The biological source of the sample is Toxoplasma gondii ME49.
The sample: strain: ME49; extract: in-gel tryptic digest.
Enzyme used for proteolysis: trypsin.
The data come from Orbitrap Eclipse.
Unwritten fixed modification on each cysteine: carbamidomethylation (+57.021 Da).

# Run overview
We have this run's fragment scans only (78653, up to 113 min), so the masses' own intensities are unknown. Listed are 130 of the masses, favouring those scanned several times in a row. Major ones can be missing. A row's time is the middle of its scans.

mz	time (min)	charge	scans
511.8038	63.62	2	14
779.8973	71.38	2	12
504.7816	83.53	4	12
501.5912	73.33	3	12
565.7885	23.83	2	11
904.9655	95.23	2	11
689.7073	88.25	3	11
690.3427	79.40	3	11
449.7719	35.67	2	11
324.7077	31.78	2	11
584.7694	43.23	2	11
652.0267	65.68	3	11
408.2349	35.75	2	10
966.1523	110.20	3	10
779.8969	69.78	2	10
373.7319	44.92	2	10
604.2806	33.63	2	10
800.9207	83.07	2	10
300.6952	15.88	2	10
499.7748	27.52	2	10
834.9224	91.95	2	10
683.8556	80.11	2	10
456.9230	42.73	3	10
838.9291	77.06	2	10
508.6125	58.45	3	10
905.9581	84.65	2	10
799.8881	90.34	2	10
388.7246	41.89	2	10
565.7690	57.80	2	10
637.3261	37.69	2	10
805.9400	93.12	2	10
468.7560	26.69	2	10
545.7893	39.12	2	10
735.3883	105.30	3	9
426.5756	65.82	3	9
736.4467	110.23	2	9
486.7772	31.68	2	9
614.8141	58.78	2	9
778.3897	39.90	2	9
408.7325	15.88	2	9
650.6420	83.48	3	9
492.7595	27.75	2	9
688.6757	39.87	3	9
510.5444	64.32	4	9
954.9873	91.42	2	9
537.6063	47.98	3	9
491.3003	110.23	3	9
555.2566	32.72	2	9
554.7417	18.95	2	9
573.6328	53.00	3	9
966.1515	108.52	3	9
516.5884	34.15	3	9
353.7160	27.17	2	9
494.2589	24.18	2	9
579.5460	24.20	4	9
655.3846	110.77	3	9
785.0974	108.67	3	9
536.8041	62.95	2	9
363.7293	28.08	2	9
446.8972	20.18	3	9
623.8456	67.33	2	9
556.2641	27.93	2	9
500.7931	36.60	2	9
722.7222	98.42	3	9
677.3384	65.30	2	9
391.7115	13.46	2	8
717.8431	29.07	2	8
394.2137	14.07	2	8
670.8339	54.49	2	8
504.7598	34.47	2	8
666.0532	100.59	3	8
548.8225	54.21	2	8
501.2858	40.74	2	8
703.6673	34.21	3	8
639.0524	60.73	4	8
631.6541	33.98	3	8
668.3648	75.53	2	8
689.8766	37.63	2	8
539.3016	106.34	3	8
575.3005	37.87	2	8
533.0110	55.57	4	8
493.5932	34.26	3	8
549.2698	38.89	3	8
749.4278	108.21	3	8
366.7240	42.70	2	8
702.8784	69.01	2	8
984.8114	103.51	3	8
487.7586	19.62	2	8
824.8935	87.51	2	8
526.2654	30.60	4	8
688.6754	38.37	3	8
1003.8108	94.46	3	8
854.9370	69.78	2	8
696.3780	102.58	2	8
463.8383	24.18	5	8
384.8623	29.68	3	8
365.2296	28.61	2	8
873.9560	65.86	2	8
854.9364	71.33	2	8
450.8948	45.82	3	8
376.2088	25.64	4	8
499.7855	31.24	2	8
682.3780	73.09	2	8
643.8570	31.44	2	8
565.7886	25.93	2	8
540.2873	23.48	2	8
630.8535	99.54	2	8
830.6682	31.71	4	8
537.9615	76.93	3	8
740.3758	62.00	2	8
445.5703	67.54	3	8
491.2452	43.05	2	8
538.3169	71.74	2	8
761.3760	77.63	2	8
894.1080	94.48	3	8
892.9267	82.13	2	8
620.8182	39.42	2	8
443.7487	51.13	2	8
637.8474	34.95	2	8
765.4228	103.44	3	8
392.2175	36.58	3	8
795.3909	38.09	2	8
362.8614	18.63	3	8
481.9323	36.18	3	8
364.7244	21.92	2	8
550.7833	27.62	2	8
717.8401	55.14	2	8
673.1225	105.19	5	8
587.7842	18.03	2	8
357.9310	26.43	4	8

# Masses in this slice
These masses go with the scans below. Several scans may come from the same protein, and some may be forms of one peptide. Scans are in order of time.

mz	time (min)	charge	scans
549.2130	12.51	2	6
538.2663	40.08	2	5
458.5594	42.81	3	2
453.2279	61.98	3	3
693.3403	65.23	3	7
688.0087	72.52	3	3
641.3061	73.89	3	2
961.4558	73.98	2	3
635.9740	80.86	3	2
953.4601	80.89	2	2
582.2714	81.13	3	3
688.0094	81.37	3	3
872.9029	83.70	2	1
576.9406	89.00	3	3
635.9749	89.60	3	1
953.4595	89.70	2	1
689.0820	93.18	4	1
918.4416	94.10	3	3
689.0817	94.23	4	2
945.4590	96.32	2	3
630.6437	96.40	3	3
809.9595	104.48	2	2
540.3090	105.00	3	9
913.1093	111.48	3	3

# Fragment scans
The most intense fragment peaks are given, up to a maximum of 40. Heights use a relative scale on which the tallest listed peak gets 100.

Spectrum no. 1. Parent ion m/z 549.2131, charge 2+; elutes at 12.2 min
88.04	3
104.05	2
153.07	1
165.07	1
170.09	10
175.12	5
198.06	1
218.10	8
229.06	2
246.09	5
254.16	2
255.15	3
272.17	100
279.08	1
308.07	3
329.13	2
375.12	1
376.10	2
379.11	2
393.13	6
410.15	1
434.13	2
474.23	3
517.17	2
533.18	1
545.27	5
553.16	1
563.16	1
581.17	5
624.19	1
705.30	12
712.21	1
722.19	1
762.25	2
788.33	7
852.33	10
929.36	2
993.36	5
Hits:
#1 NMM[+15.9949]CASDPR: 99%
Fragment ions: 88.04 [D immonium], 104.05 [M immonium], 175.12 [y1], 218.10 [a2], 229.06 [b2-NH3], 246.09 [b2], 254.16 [y2-H2O], 255.15 [y2-NH3], 272.17 [y2], 279.08 [int MM[+15.9949]], 308.07 [int M[+15.9949]C], 329.13 [b3-CH4SO], 375.12 [b3-H2O], 376.10 [b3-NH3], 379.11 [int M[+15.9949]CA], 393.13 [b3], 434.13 [int CASD], 474.23 [y4], 545.27 [y5], 553.16 [b4], 624.19 [b5], 705.30 [y6], 762.25 [b7-CH4SO], 788.33 [y7-CH4SO], 852.33 [y7]

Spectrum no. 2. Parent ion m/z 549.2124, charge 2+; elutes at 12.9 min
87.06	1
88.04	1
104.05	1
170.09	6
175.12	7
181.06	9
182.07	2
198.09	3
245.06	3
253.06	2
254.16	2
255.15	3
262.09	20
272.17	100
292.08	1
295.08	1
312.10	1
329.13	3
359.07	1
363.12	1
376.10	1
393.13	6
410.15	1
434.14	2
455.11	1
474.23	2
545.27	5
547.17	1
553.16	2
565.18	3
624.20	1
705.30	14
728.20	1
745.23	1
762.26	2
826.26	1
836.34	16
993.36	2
Same precursor as scan 1. A modification may sit on another residue here, which would move the fragments between the two sites. Recurring here: that scan's b3, b4, b5, y1, y2, y4, y5 and y6.
Hits:
#1 NM[+15.9949]MCASDPR: 99%
Fragment ions: 87.06 [a1], 88.04 [D immonium], 104.05 [M immonium], 175.12 [y1], 198.09 [b2-CH4SO], 245.06 [b2-NH3], 254.16 [y2-H2O], 255.15 [y2-NH3], 262.09 [b2], 272.17 [y2], 292.08 [int MC], 329.13 [b3-CH4SO], 363.12 [int MCA], 376.10 [b3-NH3], 393.13 [b3], 434.14 [int CASD], 474.23 [y4], 545.27 [y5], 553.16 [b4], 624.20 [b5], 705.30 [y6], 762.26 [b7-CH4SO], 826.26 [b7], 836.34 [y7]

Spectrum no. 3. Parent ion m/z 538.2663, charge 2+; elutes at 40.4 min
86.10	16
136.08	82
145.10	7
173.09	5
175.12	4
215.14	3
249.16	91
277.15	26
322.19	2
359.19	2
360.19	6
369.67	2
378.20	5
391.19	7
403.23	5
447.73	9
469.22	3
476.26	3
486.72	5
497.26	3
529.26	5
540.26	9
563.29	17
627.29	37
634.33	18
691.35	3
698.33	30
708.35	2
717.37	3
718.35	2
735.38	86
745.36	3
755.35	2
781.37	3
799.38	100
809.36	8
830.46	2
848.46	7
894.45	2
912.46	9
Hits:
#1 YLTASAM[+15.9949]FR: 99%
Fragment ions: 86.10 [L/I immonium], 136.08 [Y immonium], 145.10 [int TA-CO], 173.09 [int TA], 175.12 [y1], 215.14 [int LT], 249.16 [a2], 277.15 [b2], 322.19 [y2], 360.19 [b3-H2O], 378.20 [b3], 391.19 [y7-H2O 2+], 447.73 [y8-H2O 2+], 469.22 [y3], 476.26 [y4-CH4SO], 529.26 [prec-H2O 2+], 540.26 [y4], 563.29 [y5-CH4SO], 627.29 [y5], 634.33 [y6-CH4SO], 698.33 [y6], 735.38 [y7-CH4SO], 781.37 [y7-H2O], 799.38 [y7], 848.46 [y8-CH4SO], 894.45 [y8-H2O], 912.46 [y8]

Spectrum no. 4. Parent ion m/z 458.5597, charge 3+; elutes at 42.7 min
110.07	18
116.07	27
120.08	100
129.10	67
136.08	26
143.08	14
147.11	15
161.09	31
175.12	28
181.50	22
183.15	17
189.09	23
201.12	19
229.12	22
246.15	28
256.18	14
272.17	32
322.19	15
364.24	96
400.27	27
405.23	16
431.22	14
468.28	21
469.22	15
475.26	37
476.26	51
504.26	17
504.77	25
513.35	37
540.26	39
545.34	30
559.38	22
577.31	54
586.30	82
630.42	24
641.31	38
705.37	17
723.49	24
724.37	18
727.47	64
Hits:
#1 RVSDQFTAM[+15.9949]FR: 99%
Fragment ions: 120.08 [b2-NH3 2+], 175.12 [y1], 256.18 [b2], 322.19 [y2], 405.23 [y3-CH4SO], 469.22 [y3], 476.26 [y4-CH4SO], 540.26 [y4], 577.31 [y5-CH4SO], 586.30 [b5], 641.31 [y5], 724.37 [y6-CH4SO]

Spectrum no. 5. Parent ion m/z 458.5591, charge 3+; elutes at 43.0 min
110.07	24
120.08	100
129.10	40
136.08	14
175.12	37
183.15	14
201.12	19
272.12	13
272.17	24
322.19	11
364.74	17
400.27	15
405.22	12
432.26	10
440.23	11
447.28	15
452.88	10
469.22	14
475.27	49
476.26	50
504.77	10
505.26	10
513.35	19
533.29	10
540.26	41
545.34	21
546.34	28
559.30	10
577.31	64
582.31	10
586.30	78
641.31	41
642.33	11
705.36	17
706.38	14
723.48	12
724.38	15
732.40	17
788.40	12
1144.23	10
The same precursor as scan 4 and at about the same time. Recurring here: that scan's b5, y1, y2, y3, y4 and y5.
Hits:
#1 RVSDQFTAM[+15.9949]FR: 99%
Fragment ions: 120.08 [b2-NH3 2+], 175.12 [y1], 322.19 [y2], 405.22 [y3-CH4SO], 440.23 [b4-H2O], 452.88 [prec-NH3 3+], 469.22 [y3], 476.26 [y4-CH4SO], 540.26 [y4], 577.31 [y5-CH4SO], 586.30 [b5], 641.31 [y5], 724.38 [y6-CH4SO]

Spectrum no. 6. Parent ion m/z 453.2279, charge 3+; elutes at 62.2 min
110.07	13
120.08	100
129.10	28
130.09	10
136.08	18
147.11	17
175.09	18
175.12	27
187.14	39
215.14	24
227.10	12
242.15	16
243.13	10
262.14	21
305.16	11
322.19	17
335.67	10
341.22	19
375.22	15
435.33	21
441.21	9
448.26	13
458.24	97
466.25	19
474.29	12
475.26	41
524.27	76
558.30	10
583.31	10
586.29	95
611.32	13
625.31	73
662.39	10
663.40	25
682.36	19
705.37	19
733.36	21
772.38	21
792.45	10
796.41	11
Against scan 5, the neutral mass is about 15.99 Da lighter. The peaks in common include that scan's b5, y1 and y2. Shifted by that mass: scan 5's y4 to 524.27, y5 to 625.31.
Hits:
#1 RVSDQFTAMFR: 99%
Fragment ions: 120.08 [b2-NH3 2+], 175.12 [y1], 305.16 [y2-NH3], 322.19 [y2], 441.21 [b4-NH3], 458.24 [b4], 524.27 [y4], 558.30 [a5], 586.29 [b5], 625.31 [y5], 705.37 [a6], 733.36 [b6], 772.38 [y6]

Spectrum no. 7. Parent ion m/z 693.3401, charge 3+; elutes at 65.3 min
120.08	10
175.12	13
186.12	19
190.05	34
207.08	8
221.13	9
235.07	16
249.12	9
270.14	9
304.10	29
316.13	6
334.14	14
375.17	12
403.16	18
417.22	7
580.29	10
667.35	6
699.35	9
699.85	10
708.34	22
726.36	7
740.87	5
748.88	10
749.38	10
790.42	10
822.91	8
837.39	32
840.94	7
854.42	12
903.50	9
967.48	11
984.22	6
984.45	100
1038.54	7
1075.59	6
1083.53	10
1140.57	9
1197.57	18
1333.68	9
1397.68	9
Hits:
#1 M[+15.9949]SVTFVGNSTAIQEM[+15.9949]FKR: 90%
Fragment ions: 120.08 [F immonium], 175.12 [y1], 207.08 [a2], 235.07 [b2], 270.14 [b3-CH4SO], 316.13 [b3-H2O], 334.14 [b3], 580.29 [y4-NH3], 667.35 [y12-CH4SO 2+], 699.35 [y12 2+], 699.85 [y12 2+ iso1], 708.34 [y5-H2O], 726.36 [y5], 748.88 [y13 2+], 749.38 [y13 2+ iso1], 790.42 [y6-CH4SO], 837.39 [y6-NH3], 854.42 [y6], 1038.54 [y8], 1075.59 [y9-CH4SO], 1333.68 [y12-CH4SO], 1397.68 [y12]

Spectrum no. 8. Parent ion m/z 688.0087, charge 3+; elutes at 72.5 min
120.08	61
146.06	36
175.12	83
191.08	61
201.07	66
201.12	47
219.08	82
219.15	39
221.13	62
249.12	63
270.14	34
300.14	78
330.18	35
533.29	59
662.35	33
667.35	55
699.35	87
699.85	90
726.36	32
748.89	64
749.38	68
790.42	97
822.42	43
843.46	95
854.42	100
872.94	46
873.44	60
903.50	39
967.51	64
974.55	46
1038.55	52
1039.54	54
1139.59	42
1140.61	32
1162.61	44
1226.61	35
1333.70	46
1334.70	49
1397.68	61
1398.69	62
Relative to scan 7, the neutral mass is about 15.99 Da lighter. Recurring here: that scan's y1, y5, y6, y8, y12, y12 2+ and y13 2+. Shifted by that mass: that scan's b2 to 219.08.
Hits:
#1 MSVTFVGNSTAIQEM[+15.9949]FKR: 99%
Fragment ions: 120.08 [F immonium], 175.12 [y1], 191.08 [a2], 201.07 [b2-H2O], 201.12 [int VT], 219.08 [b2], 221.13 [int TF-CO], 249.12 [int TF], 300.14 [b3-H2O], 667.35 [y12-CH4SO 2+], 699.35 [y12 2+], 699.85 [y12 2+ iso1], 726.36 [y5], 748.89 [y13 2+], 790.42 [y6-CH4SO], 822.42 [y14 2+], 854.42 [y6], 872.94 [y15 2+], 873.44 [y15 2+ iso1], 903.50 [y7-CH4SO], 967.51 [y7], 974.55 [y8-CH4SO], 1038.55 [y8], 1039.54 [y8 iso1], 1139.59 [y9], 1226.61 [y10], 1397.68 [y12], 1398.69 [y12 iso1]

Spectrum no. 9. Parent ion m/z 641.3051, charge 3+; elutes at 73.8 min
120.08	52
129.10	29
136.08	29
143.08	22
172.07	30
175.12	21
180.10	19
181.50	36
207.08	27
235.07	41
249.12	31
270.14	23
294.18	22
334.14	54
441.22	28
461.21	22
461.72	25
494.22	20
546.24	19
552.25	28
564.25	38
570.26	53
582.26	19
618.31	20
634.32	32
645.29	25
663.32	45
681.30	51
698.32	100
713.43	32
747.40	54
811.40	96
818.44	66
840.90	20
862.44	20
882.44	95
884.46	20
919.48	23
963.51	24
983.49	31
Compared with scan 7, the neutral mass is about 156.11 Da lighter. Recurring here: scan 7's b2 and b3. Moved by the same mass: that scan's y5 to 570.26 (y4 here), y6 to 698.32 (y5 here), y8 to 882.44 (y7 here).
Hits:
#1 M[+15.9949]SVTFVGNSTAIQEM[+15.9949]FK: 99%
Fragment ions: 120.08 [F immonium], 129.10 [y1-H2O], 172.07 [int GN], 207.08 [a2], 235.07 [b2], 249.12 [int TF], 270.14 [b3-CH4SO], 294.18 [y2], 334.14 [b3], 441.22 [y3], 552.25 [y4-H2O], 564.25 [b5-H2O], 570.26 [y4], 582.26 [b5], 634.32 [y5-CH4SO], 663.32 [b6-H2O], 698.32 [y5], 747.40 [y6-CH4SO], 811.40 [y6], 818.44 [y7-CH4SO], 882.44 [y7], 983.49 [y8]

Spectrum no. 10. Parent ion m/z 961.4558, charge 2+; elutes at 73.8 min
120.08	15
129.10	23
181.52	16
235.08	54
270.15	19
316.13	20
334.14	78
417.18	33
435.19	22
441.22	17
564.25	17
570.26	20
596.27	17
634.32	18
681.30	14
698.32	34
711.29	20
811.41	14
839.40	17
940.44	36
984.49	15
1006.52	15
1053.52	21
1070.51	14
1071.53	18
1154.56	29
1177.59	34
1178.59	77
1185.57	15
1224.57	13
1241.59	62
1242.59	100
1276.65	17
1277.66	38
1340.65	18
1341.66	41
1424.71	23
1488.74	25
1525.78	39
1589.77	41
Same neutral mass as scan 9, in a different charge state and at about the same time. Shared peaks include scan 9's b2, b3, y3, y4, y5 and y6.
Hits:
#1 M[+15.9949]SVTFVGNSTAIQEM[+15.9949]FK: 99%
Fragment ions: 120.08 [F immonium], 129.10 [y1-H2O], 235.08 [b2], 270.15 [b3-CH4SO], 316.13 [b3-H2O], 334.14 [b3], 417.18 [b4-H2O], 435.19 [b4], 441.22 [y3], 564.25 [b5-H2O], 570.26 [y4], 634.32 [y5-CH4SO], 681.30 [y5-NH3], 698.32 [y5], 811.41 [y6], 1006.52 [y9-CH4SO], 1070.51 [y9], 1177.59 [y11-CH4SO], 1224.57 [y11-NH3], 1241.59 [y11], 1276.65 [y12-CH4SO], 1340.65 [y12]

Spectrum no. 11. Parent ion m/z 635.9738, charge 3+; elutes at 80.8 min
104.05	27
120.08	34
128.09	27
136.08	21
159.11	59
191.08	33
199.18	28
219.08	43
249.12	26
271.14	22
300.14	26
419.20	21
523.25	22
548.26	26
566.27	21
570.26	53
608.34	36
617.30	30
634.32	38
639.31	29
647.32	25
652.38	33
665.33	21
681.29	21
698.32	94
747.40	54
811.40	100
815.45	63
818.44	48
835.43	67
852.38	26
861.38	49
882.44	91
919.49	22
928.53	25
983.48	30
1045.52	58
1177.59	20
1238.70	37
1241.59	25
Compared with scan 9, this peptide measures about 15.99 Da lighter. Recurring here: scan 9's y4, y5, y6, y7 and y8. Moved by the same mass: that scan's b2 to 219.08, b5 to 566.27.
Hits:
#1 MSVTFVGNSTAIQEM[+15.9949]FK: 99%
Fragment ions: 104.05 [M immonium], 120.08 [F immonium], 191.08 [a2], 219.08 [b2], 249.12 [int TF], 271.14 [int VGN], 300.14 [b3-H2O], 419.20 [b4], 548.26 [b5-H2O], 566.27 [b5], 570.26 [y4], 634.32 [y5-CH4SO], 647.32 [b6-H2O], 665.33 [b6], 681.29 [y5-NH3], 698.32 [y5], 747.40 [y6-CH4SO], 811.40 [y6], 818.44 [y7-CH4SO], 882.44 [y7], 919.49 [y8-CH4SO], 983.48 [y8], 1177.59 [y11-CH4SO], 1241.59 [y11]

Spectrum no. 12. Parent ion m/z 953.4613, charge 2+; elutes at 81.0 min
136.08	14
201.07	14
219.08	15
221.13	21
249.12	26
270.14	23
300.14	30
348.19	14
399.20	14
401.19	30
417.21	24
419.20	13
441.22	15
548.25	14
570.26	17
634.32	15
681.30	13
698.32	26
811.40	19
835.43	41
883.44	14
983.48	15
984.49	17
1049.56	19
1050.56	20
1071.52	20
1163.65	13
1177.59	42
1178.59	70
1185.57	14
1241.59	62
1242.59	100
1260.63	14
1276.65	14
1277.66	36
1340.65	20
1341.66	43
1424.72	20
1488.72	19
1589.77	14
The same neutral mass as scan 11, at another charge and at about the same time. Shared peaks include scan 11's b2, b4, y4, y5, y6, y8 and y11.
Hits:
#1 MSVTFVGNSTAIQEM[+15.9949]FK: 99%
Fragment ions: 201.07 [b2-H2O], 219.08 [b2], 300.14 [b3-H2O], 348.19 [int VTF], 401.19 [b4-H2O], 419.20 [b4], 441.22 [y3], 548.25 [b5-H2O], 570.26 [y4], 634.32 [y5-CH4SO], 681.30 [y5-NH3], 698.32 [y5], 811.40 [y6], 983.48 [y8], 984.49 [y8 iso1], 1177.59 [y11-CH4SO], 1241.59 [y11], 1276.65 [y12-CH4SO], 1340.65 [y12]

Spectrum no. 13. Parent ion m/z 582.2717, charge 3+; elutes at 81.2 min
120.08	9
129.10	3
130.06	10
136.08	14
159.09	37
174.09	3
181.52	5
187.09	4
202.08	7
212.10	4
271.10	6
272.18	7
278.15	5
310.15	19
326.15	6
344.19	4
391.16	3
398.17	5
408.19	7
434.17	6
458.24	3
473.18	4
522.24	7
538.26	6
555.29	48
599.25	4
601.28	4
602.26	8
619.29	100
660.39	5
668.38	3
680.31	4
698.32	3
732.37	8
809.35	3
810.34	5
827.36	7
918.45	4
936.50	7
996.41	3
Hits:
#1 NSSYFVEWIPNNM[+15.9949]K: 99%
Fragment ions: 120.08 [F immonium], 129.10 [y1-H2O], 136.08 [Y immonium], 159.09 [W immonium], 174.09 [a2], 202.08 [b2], 212.10 [int PN], 271.10 [b3-H2O], 278.15 [y5-CH4SO 2+], 310.15 [y5 2+], 326.15 [int PNN], 344.19 [y3-CH4SO], 391.16 [y3-NH3], 398.17 [int SYF], 408.19 [y3], 434.17 [b4-H2O], 458.24 [y4-CH4SO], 473.18 [int PNNM[+15.9949]], 522.24 [y4], 555.29 [y5-CH4SO], 599.25 [b5], 602.26 [y5-NH3], 619.29 [y5], 668.38 [y6-CH4SO], 698.32 [b6], 732.37 [y6], 809.35 [b7-H2O], 810.34 [b7-NH3], 827.36 [b7], 918.45 [y7], 996.41 [b8-NH3]

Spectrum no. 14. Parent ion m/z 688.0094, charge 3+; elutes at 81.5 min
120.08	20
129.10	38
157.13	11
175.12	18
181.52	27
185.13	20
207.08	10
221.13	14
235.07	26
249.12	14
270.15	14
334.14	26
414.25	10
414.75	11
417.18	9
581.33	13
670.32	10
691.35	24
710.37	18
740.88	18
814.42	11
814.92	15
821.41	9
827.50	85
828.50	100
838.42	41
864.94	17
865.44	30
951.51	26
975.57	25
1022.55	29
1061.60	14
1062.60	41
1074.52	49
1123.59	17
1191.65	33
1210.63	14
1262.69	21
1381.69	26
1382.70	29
Relative to scan 7, the neutral mass is about 15.99 Da lighter. The peaks in common include scan 7's b2, b3 and y1. Moved by the same mass, divided by the ion's charge: that scan's y5 to 710.37, y6 to 838.42, y8 to 1022.55, y12 to 1381.69, y12 2+ to 691.35.
Hits:
#1 M[+15.9949]SVTFVGNSTAIQEMFKR: 99%
Fragment ions: 120.08 [F immonium], 175.12 [y1], 207.08 [a2], 235.07 [b2], 270.15 [b3-CH4SO], 334.14 [b3], 417.18 [b4-H2O], 581.33 [y4], 691.35 [y12 2+], 710.37 [y5], 740.88 [y13 2+], 814.42 [y14 2+], 814.92 [y14 2+ iso1], 821.41 [y6-NH3], 838.42 [y6], 864.94 [y15 2+], 865.44 [y15 2+ iso1], 951.51 [y7], 1022.55 [y8], 1123.59 [y9], 1210.63 [y10], 1381.69 [y12], 1382.70 [y12 iso1]

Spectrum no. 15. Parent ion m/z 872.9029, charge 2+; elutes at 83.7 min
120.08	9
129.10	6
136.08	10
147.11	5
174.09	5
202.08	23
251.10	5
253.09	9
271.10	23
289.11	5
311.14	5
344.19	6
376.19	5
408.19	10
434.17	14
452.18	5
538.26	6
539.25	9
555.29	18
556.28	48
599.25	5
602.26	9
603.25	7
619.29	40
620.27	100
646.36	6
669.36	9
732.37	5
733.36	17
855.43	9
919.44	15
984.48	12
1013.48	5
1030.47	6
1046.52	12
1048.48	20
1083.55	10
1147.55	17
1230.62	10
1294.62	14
Same neutral mass as scan 13, in a different charge state, but 2 min later. Shared peaks include that scan's b2, b5, y3, y5 and y6.
Hits:
#1 NSSYFVEWIPNNM[+15.9949]K: 99%
Fragment ions: 120.08 [F immonium], 129.10 [y1-H2O], 136.08 [Y immonium], 147.11 [y1], 174.09 [a2], 202.08 [b2], 271.10 [b3-H2O], 289.11 [b3], 344.19 [y3-CH4SO], 376.19 [int FVE], 408.19 [y3], 434.17 [b4-H2O], 452.18 [b4], 539.25 [int YFVE], 555.29 [y5-CH4SO], 599.25 [b5], 602.26 [y5-NH3], 619.29 [y5], 732.37 [y6], 1030.47 [y8-NH3]

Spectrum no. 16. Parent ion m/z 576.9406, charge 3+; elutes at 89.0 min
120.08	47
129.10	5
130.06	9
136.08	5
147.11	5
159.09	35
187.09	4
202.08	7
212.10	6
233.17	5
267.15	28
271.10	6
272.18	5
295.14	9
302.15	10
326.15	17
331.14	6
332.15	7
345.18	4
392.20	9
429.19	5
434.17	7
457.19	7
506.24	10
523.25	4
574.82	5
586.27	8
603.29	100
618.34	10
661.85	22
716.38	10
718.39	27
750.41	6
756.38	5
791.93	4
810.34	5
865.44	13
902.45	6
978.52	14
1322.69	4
Compared with scan 15, this peptide measures about 15.99 Da lighter. The peaks in common include scan 15's b2 and y1. Shifted by that mass: scan 15's y3 to 392.20, y5 to 603.29, y6 to 716.38.
Hits:
#1 NSSYFVEWIPNNMK: 99%
Fragment ions: 120.08 [F immonium], 129.10 [y1-H2O], 136.08 [Y immonium], 147.11 [y1], 159.09 [W immonium], 202.08 [b2], 212.10 [int PN], 271.10 [b3-H2O], 302.15 [y5 2+], 326.15 [int PNN], 392.20 [y3], 434.17 [b4-H2O], 457.19 [int PNNM], 506.24 [y4], 586.27 [y5-NH3], 603.29 [y5], 716.38 [y6], 810.34 [b7-NH3], 902.45 [y7]

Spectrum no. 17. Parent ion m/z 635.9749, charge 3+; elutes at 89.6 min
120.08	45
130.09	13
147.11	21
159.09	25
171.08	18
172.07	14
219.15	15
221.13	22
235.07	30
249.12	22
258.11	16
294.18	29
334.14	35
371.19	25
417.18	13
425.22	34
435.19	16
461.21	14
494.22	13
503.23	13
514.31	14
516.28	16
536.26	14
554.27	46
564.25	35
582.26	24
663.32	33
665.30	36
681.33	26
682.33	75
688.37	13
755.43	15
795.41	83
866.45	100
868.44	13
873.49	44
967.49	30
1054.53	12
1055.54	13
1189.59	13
Compared with scan 9, the neutral mass is about 15.99 Da lighter. Shared peaks include scan 9's b2, b3, b5 and y2. Shifted by that mass: scan 9's y3 to 425.22, y4 to 554.27, y5 to 682.33, y6 to 795.41, y7 to 866.45.
Hits:
#1 M[+15.9949]SVTFVGNSTAIQEMFK: 99%
Fragment ions: 120.08 [F immonium], 130.09 [y1-NH3], 147.11 [y1], 171.08 [b2-CH4SO], 172.07 [int GN], 221.13 [int TF-CO], 235.07 [b2], 249.12 [int TF], 258.11 [int QE], 294.18 [y2], 334.14 [b3], 371.19 [b4-CH4SO], 417.18 [b4-H2O], 425.22 [y3], 435.19 [b4], 554.27 [y4], 564.25 [b5-H2O], 582.26 [b5], 663.32 [b6-H2O], 665.30 [y5-NH3], 681.33 [b6], 682.33 [y5], 795.41 [y6], 866.45 [y7], 967.49 [y8], 1054.53 [y9]

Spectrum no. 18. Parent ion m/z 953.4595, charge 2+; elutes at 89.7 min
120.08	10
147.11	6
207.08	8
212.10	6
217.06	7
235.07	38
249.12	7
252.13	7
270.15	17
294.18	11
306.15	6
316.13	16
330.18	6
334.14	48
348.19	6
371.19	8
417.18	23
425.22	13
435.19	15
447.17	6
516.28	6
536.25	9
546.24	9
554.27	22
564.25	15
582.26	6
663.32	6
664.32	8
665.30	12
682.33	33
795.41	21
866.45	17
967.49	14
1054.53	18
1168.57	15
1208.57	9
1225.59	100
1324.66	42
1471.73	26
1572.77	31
Same neutral mass as scan 17, at another charge and at about the same time. Shared peaks include scan 17's y2, y3, y4, y5, y6, y7, y8 and y9.
Hits:
#1 M[+15.9949]SVTFVGNSTAIQEMFK: 99%
Fragment ions: 120.08 [F immonium], 147.11 [y1], 207.08 [a2], 217.06 [b2-H2O], 235.07 [b2], 249.12 [int TF], 270.15 [b3-CH4SO], 294.18 [y2], 306.15 [a3], 316.13 [b3-H2O], 330.18 [int VTF-H2O], 334.14 [b3], 348.19 [int VTF], 371.19 [b4-CH4SO], 417.18 [b4-H2O], 425.22 [y3], 435.19 [b4], 536.25 [y4-H2O], 554.27 [y4], 564.25 [b5-H2O], 582.26 [b5], 663.32 [b6-H2O], 664.32 [y5-H2O], 665.30 [y5-NH3], 682.33 [y5], 795.41 [y6], 866.45 [y7], 967.49 [y8], 1054.53 [y9], 1168.57 [y10], 1208.57 [y11-NH3], 1225.59 [y11], 1324.66 [y12], 1471.73 [y13], 1572.77 [y14]

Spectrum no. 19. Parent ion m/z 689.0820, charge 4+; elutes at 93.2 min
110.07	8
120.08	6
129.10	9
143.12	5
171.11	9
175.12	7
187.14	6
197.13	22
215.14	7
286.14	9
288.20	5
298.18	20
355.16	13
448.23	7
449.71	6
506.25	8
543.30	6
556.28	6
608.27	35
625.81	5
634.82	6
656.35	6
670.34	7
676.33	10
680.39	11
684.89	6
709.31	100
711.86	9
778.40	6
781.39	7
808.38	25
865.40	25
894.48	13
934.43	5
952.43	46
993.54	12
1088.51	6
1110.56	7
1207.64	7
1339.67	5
Hits:
#1 LTTPTYGDLNHLVSAAM[+15.9949]SGVTCCLR: 90%
Fragment ions: 110.07 [H immonium], 175.12 [y1], 187.14 [a2], 197.13 [b2-H2O], 215.14 [b2], 286.14 [int GDL], 288.20 [y2], 298.18 [b3-H2O], 355.16 [y5 2+], 448.23 [y3], 608.27 [y4], 709.31 [y5], 808.38 [y6], 865.40 [y7], 934.43 [y8-H2O], 952.43 [y8]

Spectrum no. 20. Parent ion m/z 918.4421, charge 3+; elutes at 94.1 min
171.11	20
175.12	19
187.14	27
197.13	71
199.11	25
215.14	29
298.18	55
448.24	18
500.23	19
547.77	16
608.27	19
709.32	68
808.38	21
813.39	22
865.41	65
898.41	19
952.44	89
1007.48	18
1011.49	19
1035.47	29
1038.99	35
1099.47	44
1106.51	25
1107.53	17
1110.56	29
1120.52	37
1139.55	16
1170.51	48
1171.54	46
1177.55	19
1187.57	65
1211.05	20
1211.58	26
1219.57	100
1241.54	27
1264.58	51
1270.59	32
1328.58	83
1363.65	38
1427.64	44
The same neutral mass as scan 19, at another charge. Shared peaks include that scan's b2, y1, y3, y4, y5, y6, y7 and y8.
Hits:
#1 LTTPTYGDLNHLVSAAM[+15.9949]SGVTCCLR: 99%
Fragment ions: 171.11 [int TP-CO], 175.12 [y1], 187.14 [a2], 197.13 [b2-H2O], 199.11 [int TP], 215.14 [b2], 298.18 [b3-H2O], 448.24 [y3], 608.27 [y4], 709.32 [y5], 808.38 [y6], 813.39 [y22 3+], 865.41 [y7], 952.44 [y8], 1035.47 [y9-CH4SO], 1038.99 [y19 2+], 1099.47 [y9], 1106.51 [y10-CH4SO], 1120.52 [y20 2+], 1170.51 [y10], 1177.55 [y11-CH4SO], 1187.57 [y22-CH4SO 2+], 1211.05 [y22-NH3 2+], 1219.57 [y22 2+], 1241.54 [y11], 1264.58 [y12-CH4SO], 1328.58 [y12], 1363.65 [y13-CH4SO], 1427.64 [y13]

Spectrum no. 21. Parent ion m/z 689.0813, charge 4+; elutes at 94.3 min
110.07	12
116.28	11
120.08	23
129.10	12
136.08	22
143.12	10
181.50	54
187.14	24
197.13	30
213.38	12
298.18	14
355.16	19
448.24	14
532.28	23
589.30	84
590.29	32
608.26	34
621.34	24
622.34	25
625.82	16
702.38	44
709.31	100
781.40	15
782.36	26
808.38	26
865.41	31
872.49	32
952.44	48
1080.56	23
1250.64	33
Same precursor as scan 19. The peaks in common include that scan's y3, y4, y5, y5 2+, y6, y7 and y8.
Hits:
#1 LTTPTYGDLNHLVSAAM[+15.9949]SGVTCCLR: 90%
Fragment ions: 110.07 [H immonium], 136.08 [Y immonium], 187.14 [a2], 197.13 [b2-H2O], 298.18 [b3-H2O], 355.16 [y5 2+], 448.24 [y3], 608.26 [y4], 709.31 [y5], 808.38 [y6], 865.41 [y7], 952.44 [y8]

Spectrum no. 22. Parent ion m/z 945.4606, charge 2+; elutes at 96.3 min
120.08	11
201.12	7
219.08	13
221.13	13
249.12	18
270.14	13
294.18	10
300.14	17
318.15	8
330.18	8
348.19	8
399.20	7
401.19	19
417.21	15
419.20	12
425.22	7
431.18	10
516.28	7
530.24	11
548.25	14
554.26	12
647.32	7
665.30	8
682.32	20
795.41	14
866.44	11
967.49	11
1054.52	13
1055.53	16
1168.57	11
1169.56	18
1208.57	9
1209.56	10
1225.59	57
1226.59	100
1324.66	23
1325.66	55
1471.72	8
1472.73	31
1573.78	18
Relative to scan 11, the neutral mass is about 15.99 Da lighter. The peaks in common include scan 11's b2 and b4. Moved by the same mass: that scan's y4 to 554.26, y5 to 682.32, y6 to 795.41, y7 to 866.44, y8 to 967.49.
Hits:
#1 MSVTFVGNSTAIQEMFK: 99%
Fragment ions: 120.08 [F immonium], 201.12 [int VT], 219.08 [b2], 221.13 [int TF-CO], 249.12 [int TF], 294.18 [y2], 300.14 [b3-H2O], 318.15 [b3], 330.18 [int VTF-H2O], 348.19 [int VTF], 401.19 [b4-H2O], 419.20 [b4], 425.22 [y3], 548.25 [b5-H2O], 554.26 [y4], 647.32 [b6-H2O], 682.32 [y5], 795.41 [y6], 866.44 [y7], 967.49 [y8], 1054.52 [y9], 1055.53 [y9 iso1], 1168.57 [y10], 1208.57 [y11-NH3], 1225.59 [y11], 1324.66 [y12], 1471.72 [y13]

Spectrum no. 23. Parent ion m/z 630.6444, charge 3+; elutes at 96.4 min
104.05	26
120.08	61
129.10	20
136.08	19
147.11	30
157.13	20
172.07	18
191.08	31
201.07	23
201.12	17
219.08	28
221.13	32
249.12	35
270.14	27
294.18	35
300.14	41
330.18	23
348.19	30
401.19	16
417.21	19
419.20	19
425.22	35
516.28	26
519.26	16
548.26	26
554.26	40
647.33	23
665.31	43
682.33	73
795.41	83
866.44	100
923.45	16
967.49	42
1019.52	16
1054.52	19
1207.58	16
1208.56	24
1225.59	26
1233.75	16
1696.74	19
Same neutral mass as scan 22, in a different charge state and at about the same time. Recurring here: scan 22's y3, y4, y5, y6, y7, y8, y9 and y11.
Hits:
#1 MSVTFVGNSTAIQEMFK: 99%
Fragment ions: 104.05 [M immonium], 120.08 [F immonium], 129.10 [y1-H2O], 147.11 [y1], 172.07 [int GN], 191.08 [a2], 201.07 [b2-H2O], 201.12 [int VT], 219.08 [b2], 221.13 [int TF-CO], 249.12 [int TF], 294.18 [y2], 300.14 [b3-H2O], 330.18 [int VTF-H2O], 348.19 [int VTF], 401.19 [b4-H2O], 419.20 [b4], 425.22 [y3], 519.26 [y9-NH3 2+], 548.26 [b5-H2O], 554.26 [y4], 647.33 [b6-H2O], 682.33 [y5], 795.41 [y6], 866.44 [y7], 967.49 [y8], 1054.52 [y9], 1207.58 [y11-H2O], 1208.56 [y11-NH3], 1225.59 [y11]

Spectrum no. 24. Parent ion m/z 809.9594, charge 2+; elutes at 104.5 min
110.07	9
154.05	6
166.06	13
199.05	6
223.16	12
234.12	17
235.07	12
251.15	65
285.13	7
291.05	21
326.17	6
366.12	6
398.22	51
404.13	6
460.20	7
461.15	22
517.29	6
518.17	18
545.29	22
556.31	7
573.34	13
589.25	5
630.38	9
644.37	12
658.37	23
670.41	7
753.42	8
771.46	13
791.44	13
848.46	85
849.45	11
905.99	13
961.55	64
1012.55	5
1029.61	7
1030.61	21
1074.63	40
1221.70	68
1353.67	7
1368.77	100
Hits:
#1 LHFFLIGFAPLTSR: 99%
Fragment ions: 110.07 [H immonium], 223.16 [a2], 251.15 [b2], 285.13 [int HF], 398.22 [b3], 517.29 [a4], 545.29 [b4], 556.31 [y5-NH3], 573.34 [y5], 630.38 [a5], 644.37 [y6], 658.37 [b5], 753.42 [y13 2+], 771.46 [b6], 791.44 [y7], 848.46 [y8], 961.55 [y9], 1074.63 [y10], 1221.70 [y11], 1368.77 [y12]

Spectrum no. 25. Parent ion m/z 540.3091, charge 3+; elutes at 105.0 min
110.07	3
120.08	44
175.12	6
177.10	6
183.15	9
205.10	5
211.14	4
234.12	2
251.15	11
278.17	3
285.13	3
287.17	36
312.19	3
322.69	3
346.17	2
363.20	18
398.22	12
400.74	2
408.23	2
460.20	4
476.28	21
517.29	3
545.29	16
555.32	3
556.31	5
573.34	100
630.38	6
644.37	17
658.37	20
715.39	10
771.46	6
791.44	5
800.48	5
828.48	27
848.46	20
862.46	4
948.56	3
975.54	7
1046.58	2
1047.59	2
The same neutral mass as scan 24, at another charge and at about the same time. Recurring here: scan 24's b3, b4, b5, b6, y5, y6, y7 and y8.
Hits:
#1 LHFFLIGFAPLTSR: 99%
Fragment ions: 110.07 [H immonium], 120.08 [F immonium], 175.12 [y1], 177.10 [int GF-CO], 183.15 [int PL-CO], 205.10 [int GF], 211.14 [int PL], 251.15 [b2], 278.17 [y5-H2O 2+], 285.13 [int HF], 287.17 [y5 2+], 312.19 [int PLT], 322.69 [y6 2+], 346.17 [y3-NH3], 363.20 [y3], 398.22 [b3], 408.23 [int FFL], 476.28 [y4], 517.29 [a4], 545.29 [b4], 555.32 [y5-H2O], 556.31 [y5-NH3], 573.34 [y5], 630.38 [a5], 644.37 [y6], 658.37 [b5], 771.46 [b6], 791.44 [y7], 800.48 [a7], 828.48 [b7], 848.46 [y8], 975.54 [b8], 1046.58 [b9], 1047.59 [b9 iso1]

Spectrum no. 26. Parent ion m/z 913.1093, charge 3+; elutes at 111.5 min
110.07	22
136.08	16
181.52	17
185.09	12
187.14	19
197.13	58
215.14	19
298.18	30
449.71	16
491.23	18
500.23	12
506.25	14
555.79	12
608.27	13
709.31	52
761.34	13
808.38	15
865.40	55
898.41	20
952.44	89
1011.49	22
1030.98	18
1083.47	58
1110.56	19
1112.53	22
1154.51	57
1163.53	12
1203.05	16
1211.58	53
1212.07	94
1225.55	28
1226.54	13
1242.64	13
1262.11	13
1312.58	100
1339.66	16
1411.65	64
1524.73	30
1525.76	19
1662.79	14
Relative to scan 21, the neutral mass is about 15.99 Da lighter. Recurring here: scan 21's y4, y5, y6, y7 and y8.
Hits:
#1 LTTPTYGDLNHLVSAAMSGVTCCLR: 99%
Fragment ions: 110.07 [H immonium], 136.08 [Y immonium], 187.14 [a2], 197.13 [b2-H2O], 215.14 [b2], 298.18 [b3-H2O], 608.27 [y4], 709.31 [y5], 808.38 [y6], 865.40 [y7], 952.44 [y8], 1030.98 [y19 2+], 1083.47 [y9], 1112.53 [y20 2+], 1154.51 [y10], 1203.05 [y22-NH3 2+], 1211.58 [y22 2+], 1212.07 [y22 2+ iso1], 1225.55 [y11], 1262.11 [y23 2+], 1312.58 [y12], 1411.65 [y13], 1524.73 [y14]

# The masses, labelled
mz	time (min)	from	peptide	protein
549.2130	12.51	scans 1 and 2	NMM[+15.9949]CASDPR	Tubulin beta chain (P10878)
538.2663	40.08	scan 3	YLTASAM[+15.9949]FR	Tubulin beta chain (P10878)
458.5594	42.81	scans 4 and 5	RVSDQFTAM[+15.9949]FR	Tubulin beta chain (P10878)
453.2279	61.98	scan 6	RVSDQFTAMFR	Tubulin beta chain (P10878)
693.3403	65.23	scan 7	M[+15.9949]SVTFVGNSTAIQEM[+15.9949]FKR	Tubulin beta chain (P10878)
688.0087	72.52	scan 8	MSVTFVGNSTAIQEM[+15.9949]FKR	Tubulin beta chain (P10878)
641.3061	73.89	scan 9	M[+15.9949]SVTFVGNSTAIQEM[+15.9949]FK	Tubulin beta chain (P10878)
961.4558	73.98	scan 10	M[+15.9949]SVTFVGNSTAIQEM[+15.9949]FK	Tubulin beta chain (P10878)
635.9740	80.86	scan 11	MSVTFVGNSTAIQEM[+15.9949]FK	Tubulin beta chain (P10878)
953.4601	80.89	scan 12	MSVTFVGNSTAIQEM[+15.9949]FK	Tubulin beta chain (P10878)
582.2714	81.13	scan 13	NSSYFVEWIPNNM[+15.9949]K	Tubulin beta chain (P10878)
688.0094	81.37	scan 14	M[+15.9949]SVTFVGNSTAIQEMFKR	Tubulin beta chain (P10878)
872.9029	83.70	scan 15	NSSYFVEWIPNNM[+15.9949]K	Tubulin beta chain (P10878)
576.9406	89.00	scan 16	NSSYFVEWIPNNMK	Tubulin beta chain (P10878)
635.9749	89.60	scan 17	M[+15.9949]SVTFVGNSTAIQEMFK	Tubulin beta chain (P10878)
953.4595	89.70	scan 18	M[+15.9949]SVTFVGNSTAIQEMFK	Tubulin beta chain (P10878)
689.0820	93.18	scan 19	LTTPTYGDLNHLVSAAM[+15.9949]SGVTCCLR	Tubulin beta chain (P10878)
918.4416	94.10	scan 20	LTTPTYGDLNHLVSAAM[+15.9949]SGVTCCLR	Tubulin beta chain (P10878)
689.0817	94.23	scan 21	LTTPTYGDLNHLVSAAM[+15.9949]SGVTCCLR	Tubulin beta chain (P10878)
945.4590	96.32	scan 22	MSVTFVGNSTAIQEMFK	Tubulin beta chain (P10878)
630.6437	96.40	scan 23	MSVTFVGNSTAIQEMFK	Tubulin beta chain (P10878)
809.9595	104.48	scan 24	LHFFLIGFAPLTSR	Tubulin beta chain (P10878)
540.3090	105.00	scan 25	LHFFLIGFAPLTSR	Tubulin beta chain (P10878)
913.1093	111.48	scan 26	LTTPTYGDLNHLVSAAMSGVTCCLR	Tubulin beta chain (P10878)

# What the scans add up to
- Scans 1, 2, 3, 4, 5, 6, 7, 8, 9, 10, 11, 12, 13, 14, 15, 16, 17, 18, 19, 20, 21, 22, 23, 24, 25 and 26: 8 peptides of Tubulin beta chain (P10878). These scans cover residues 217-241, 263-276, 298-306, 310-318, 337-350 and 363-390 of its 449 residues.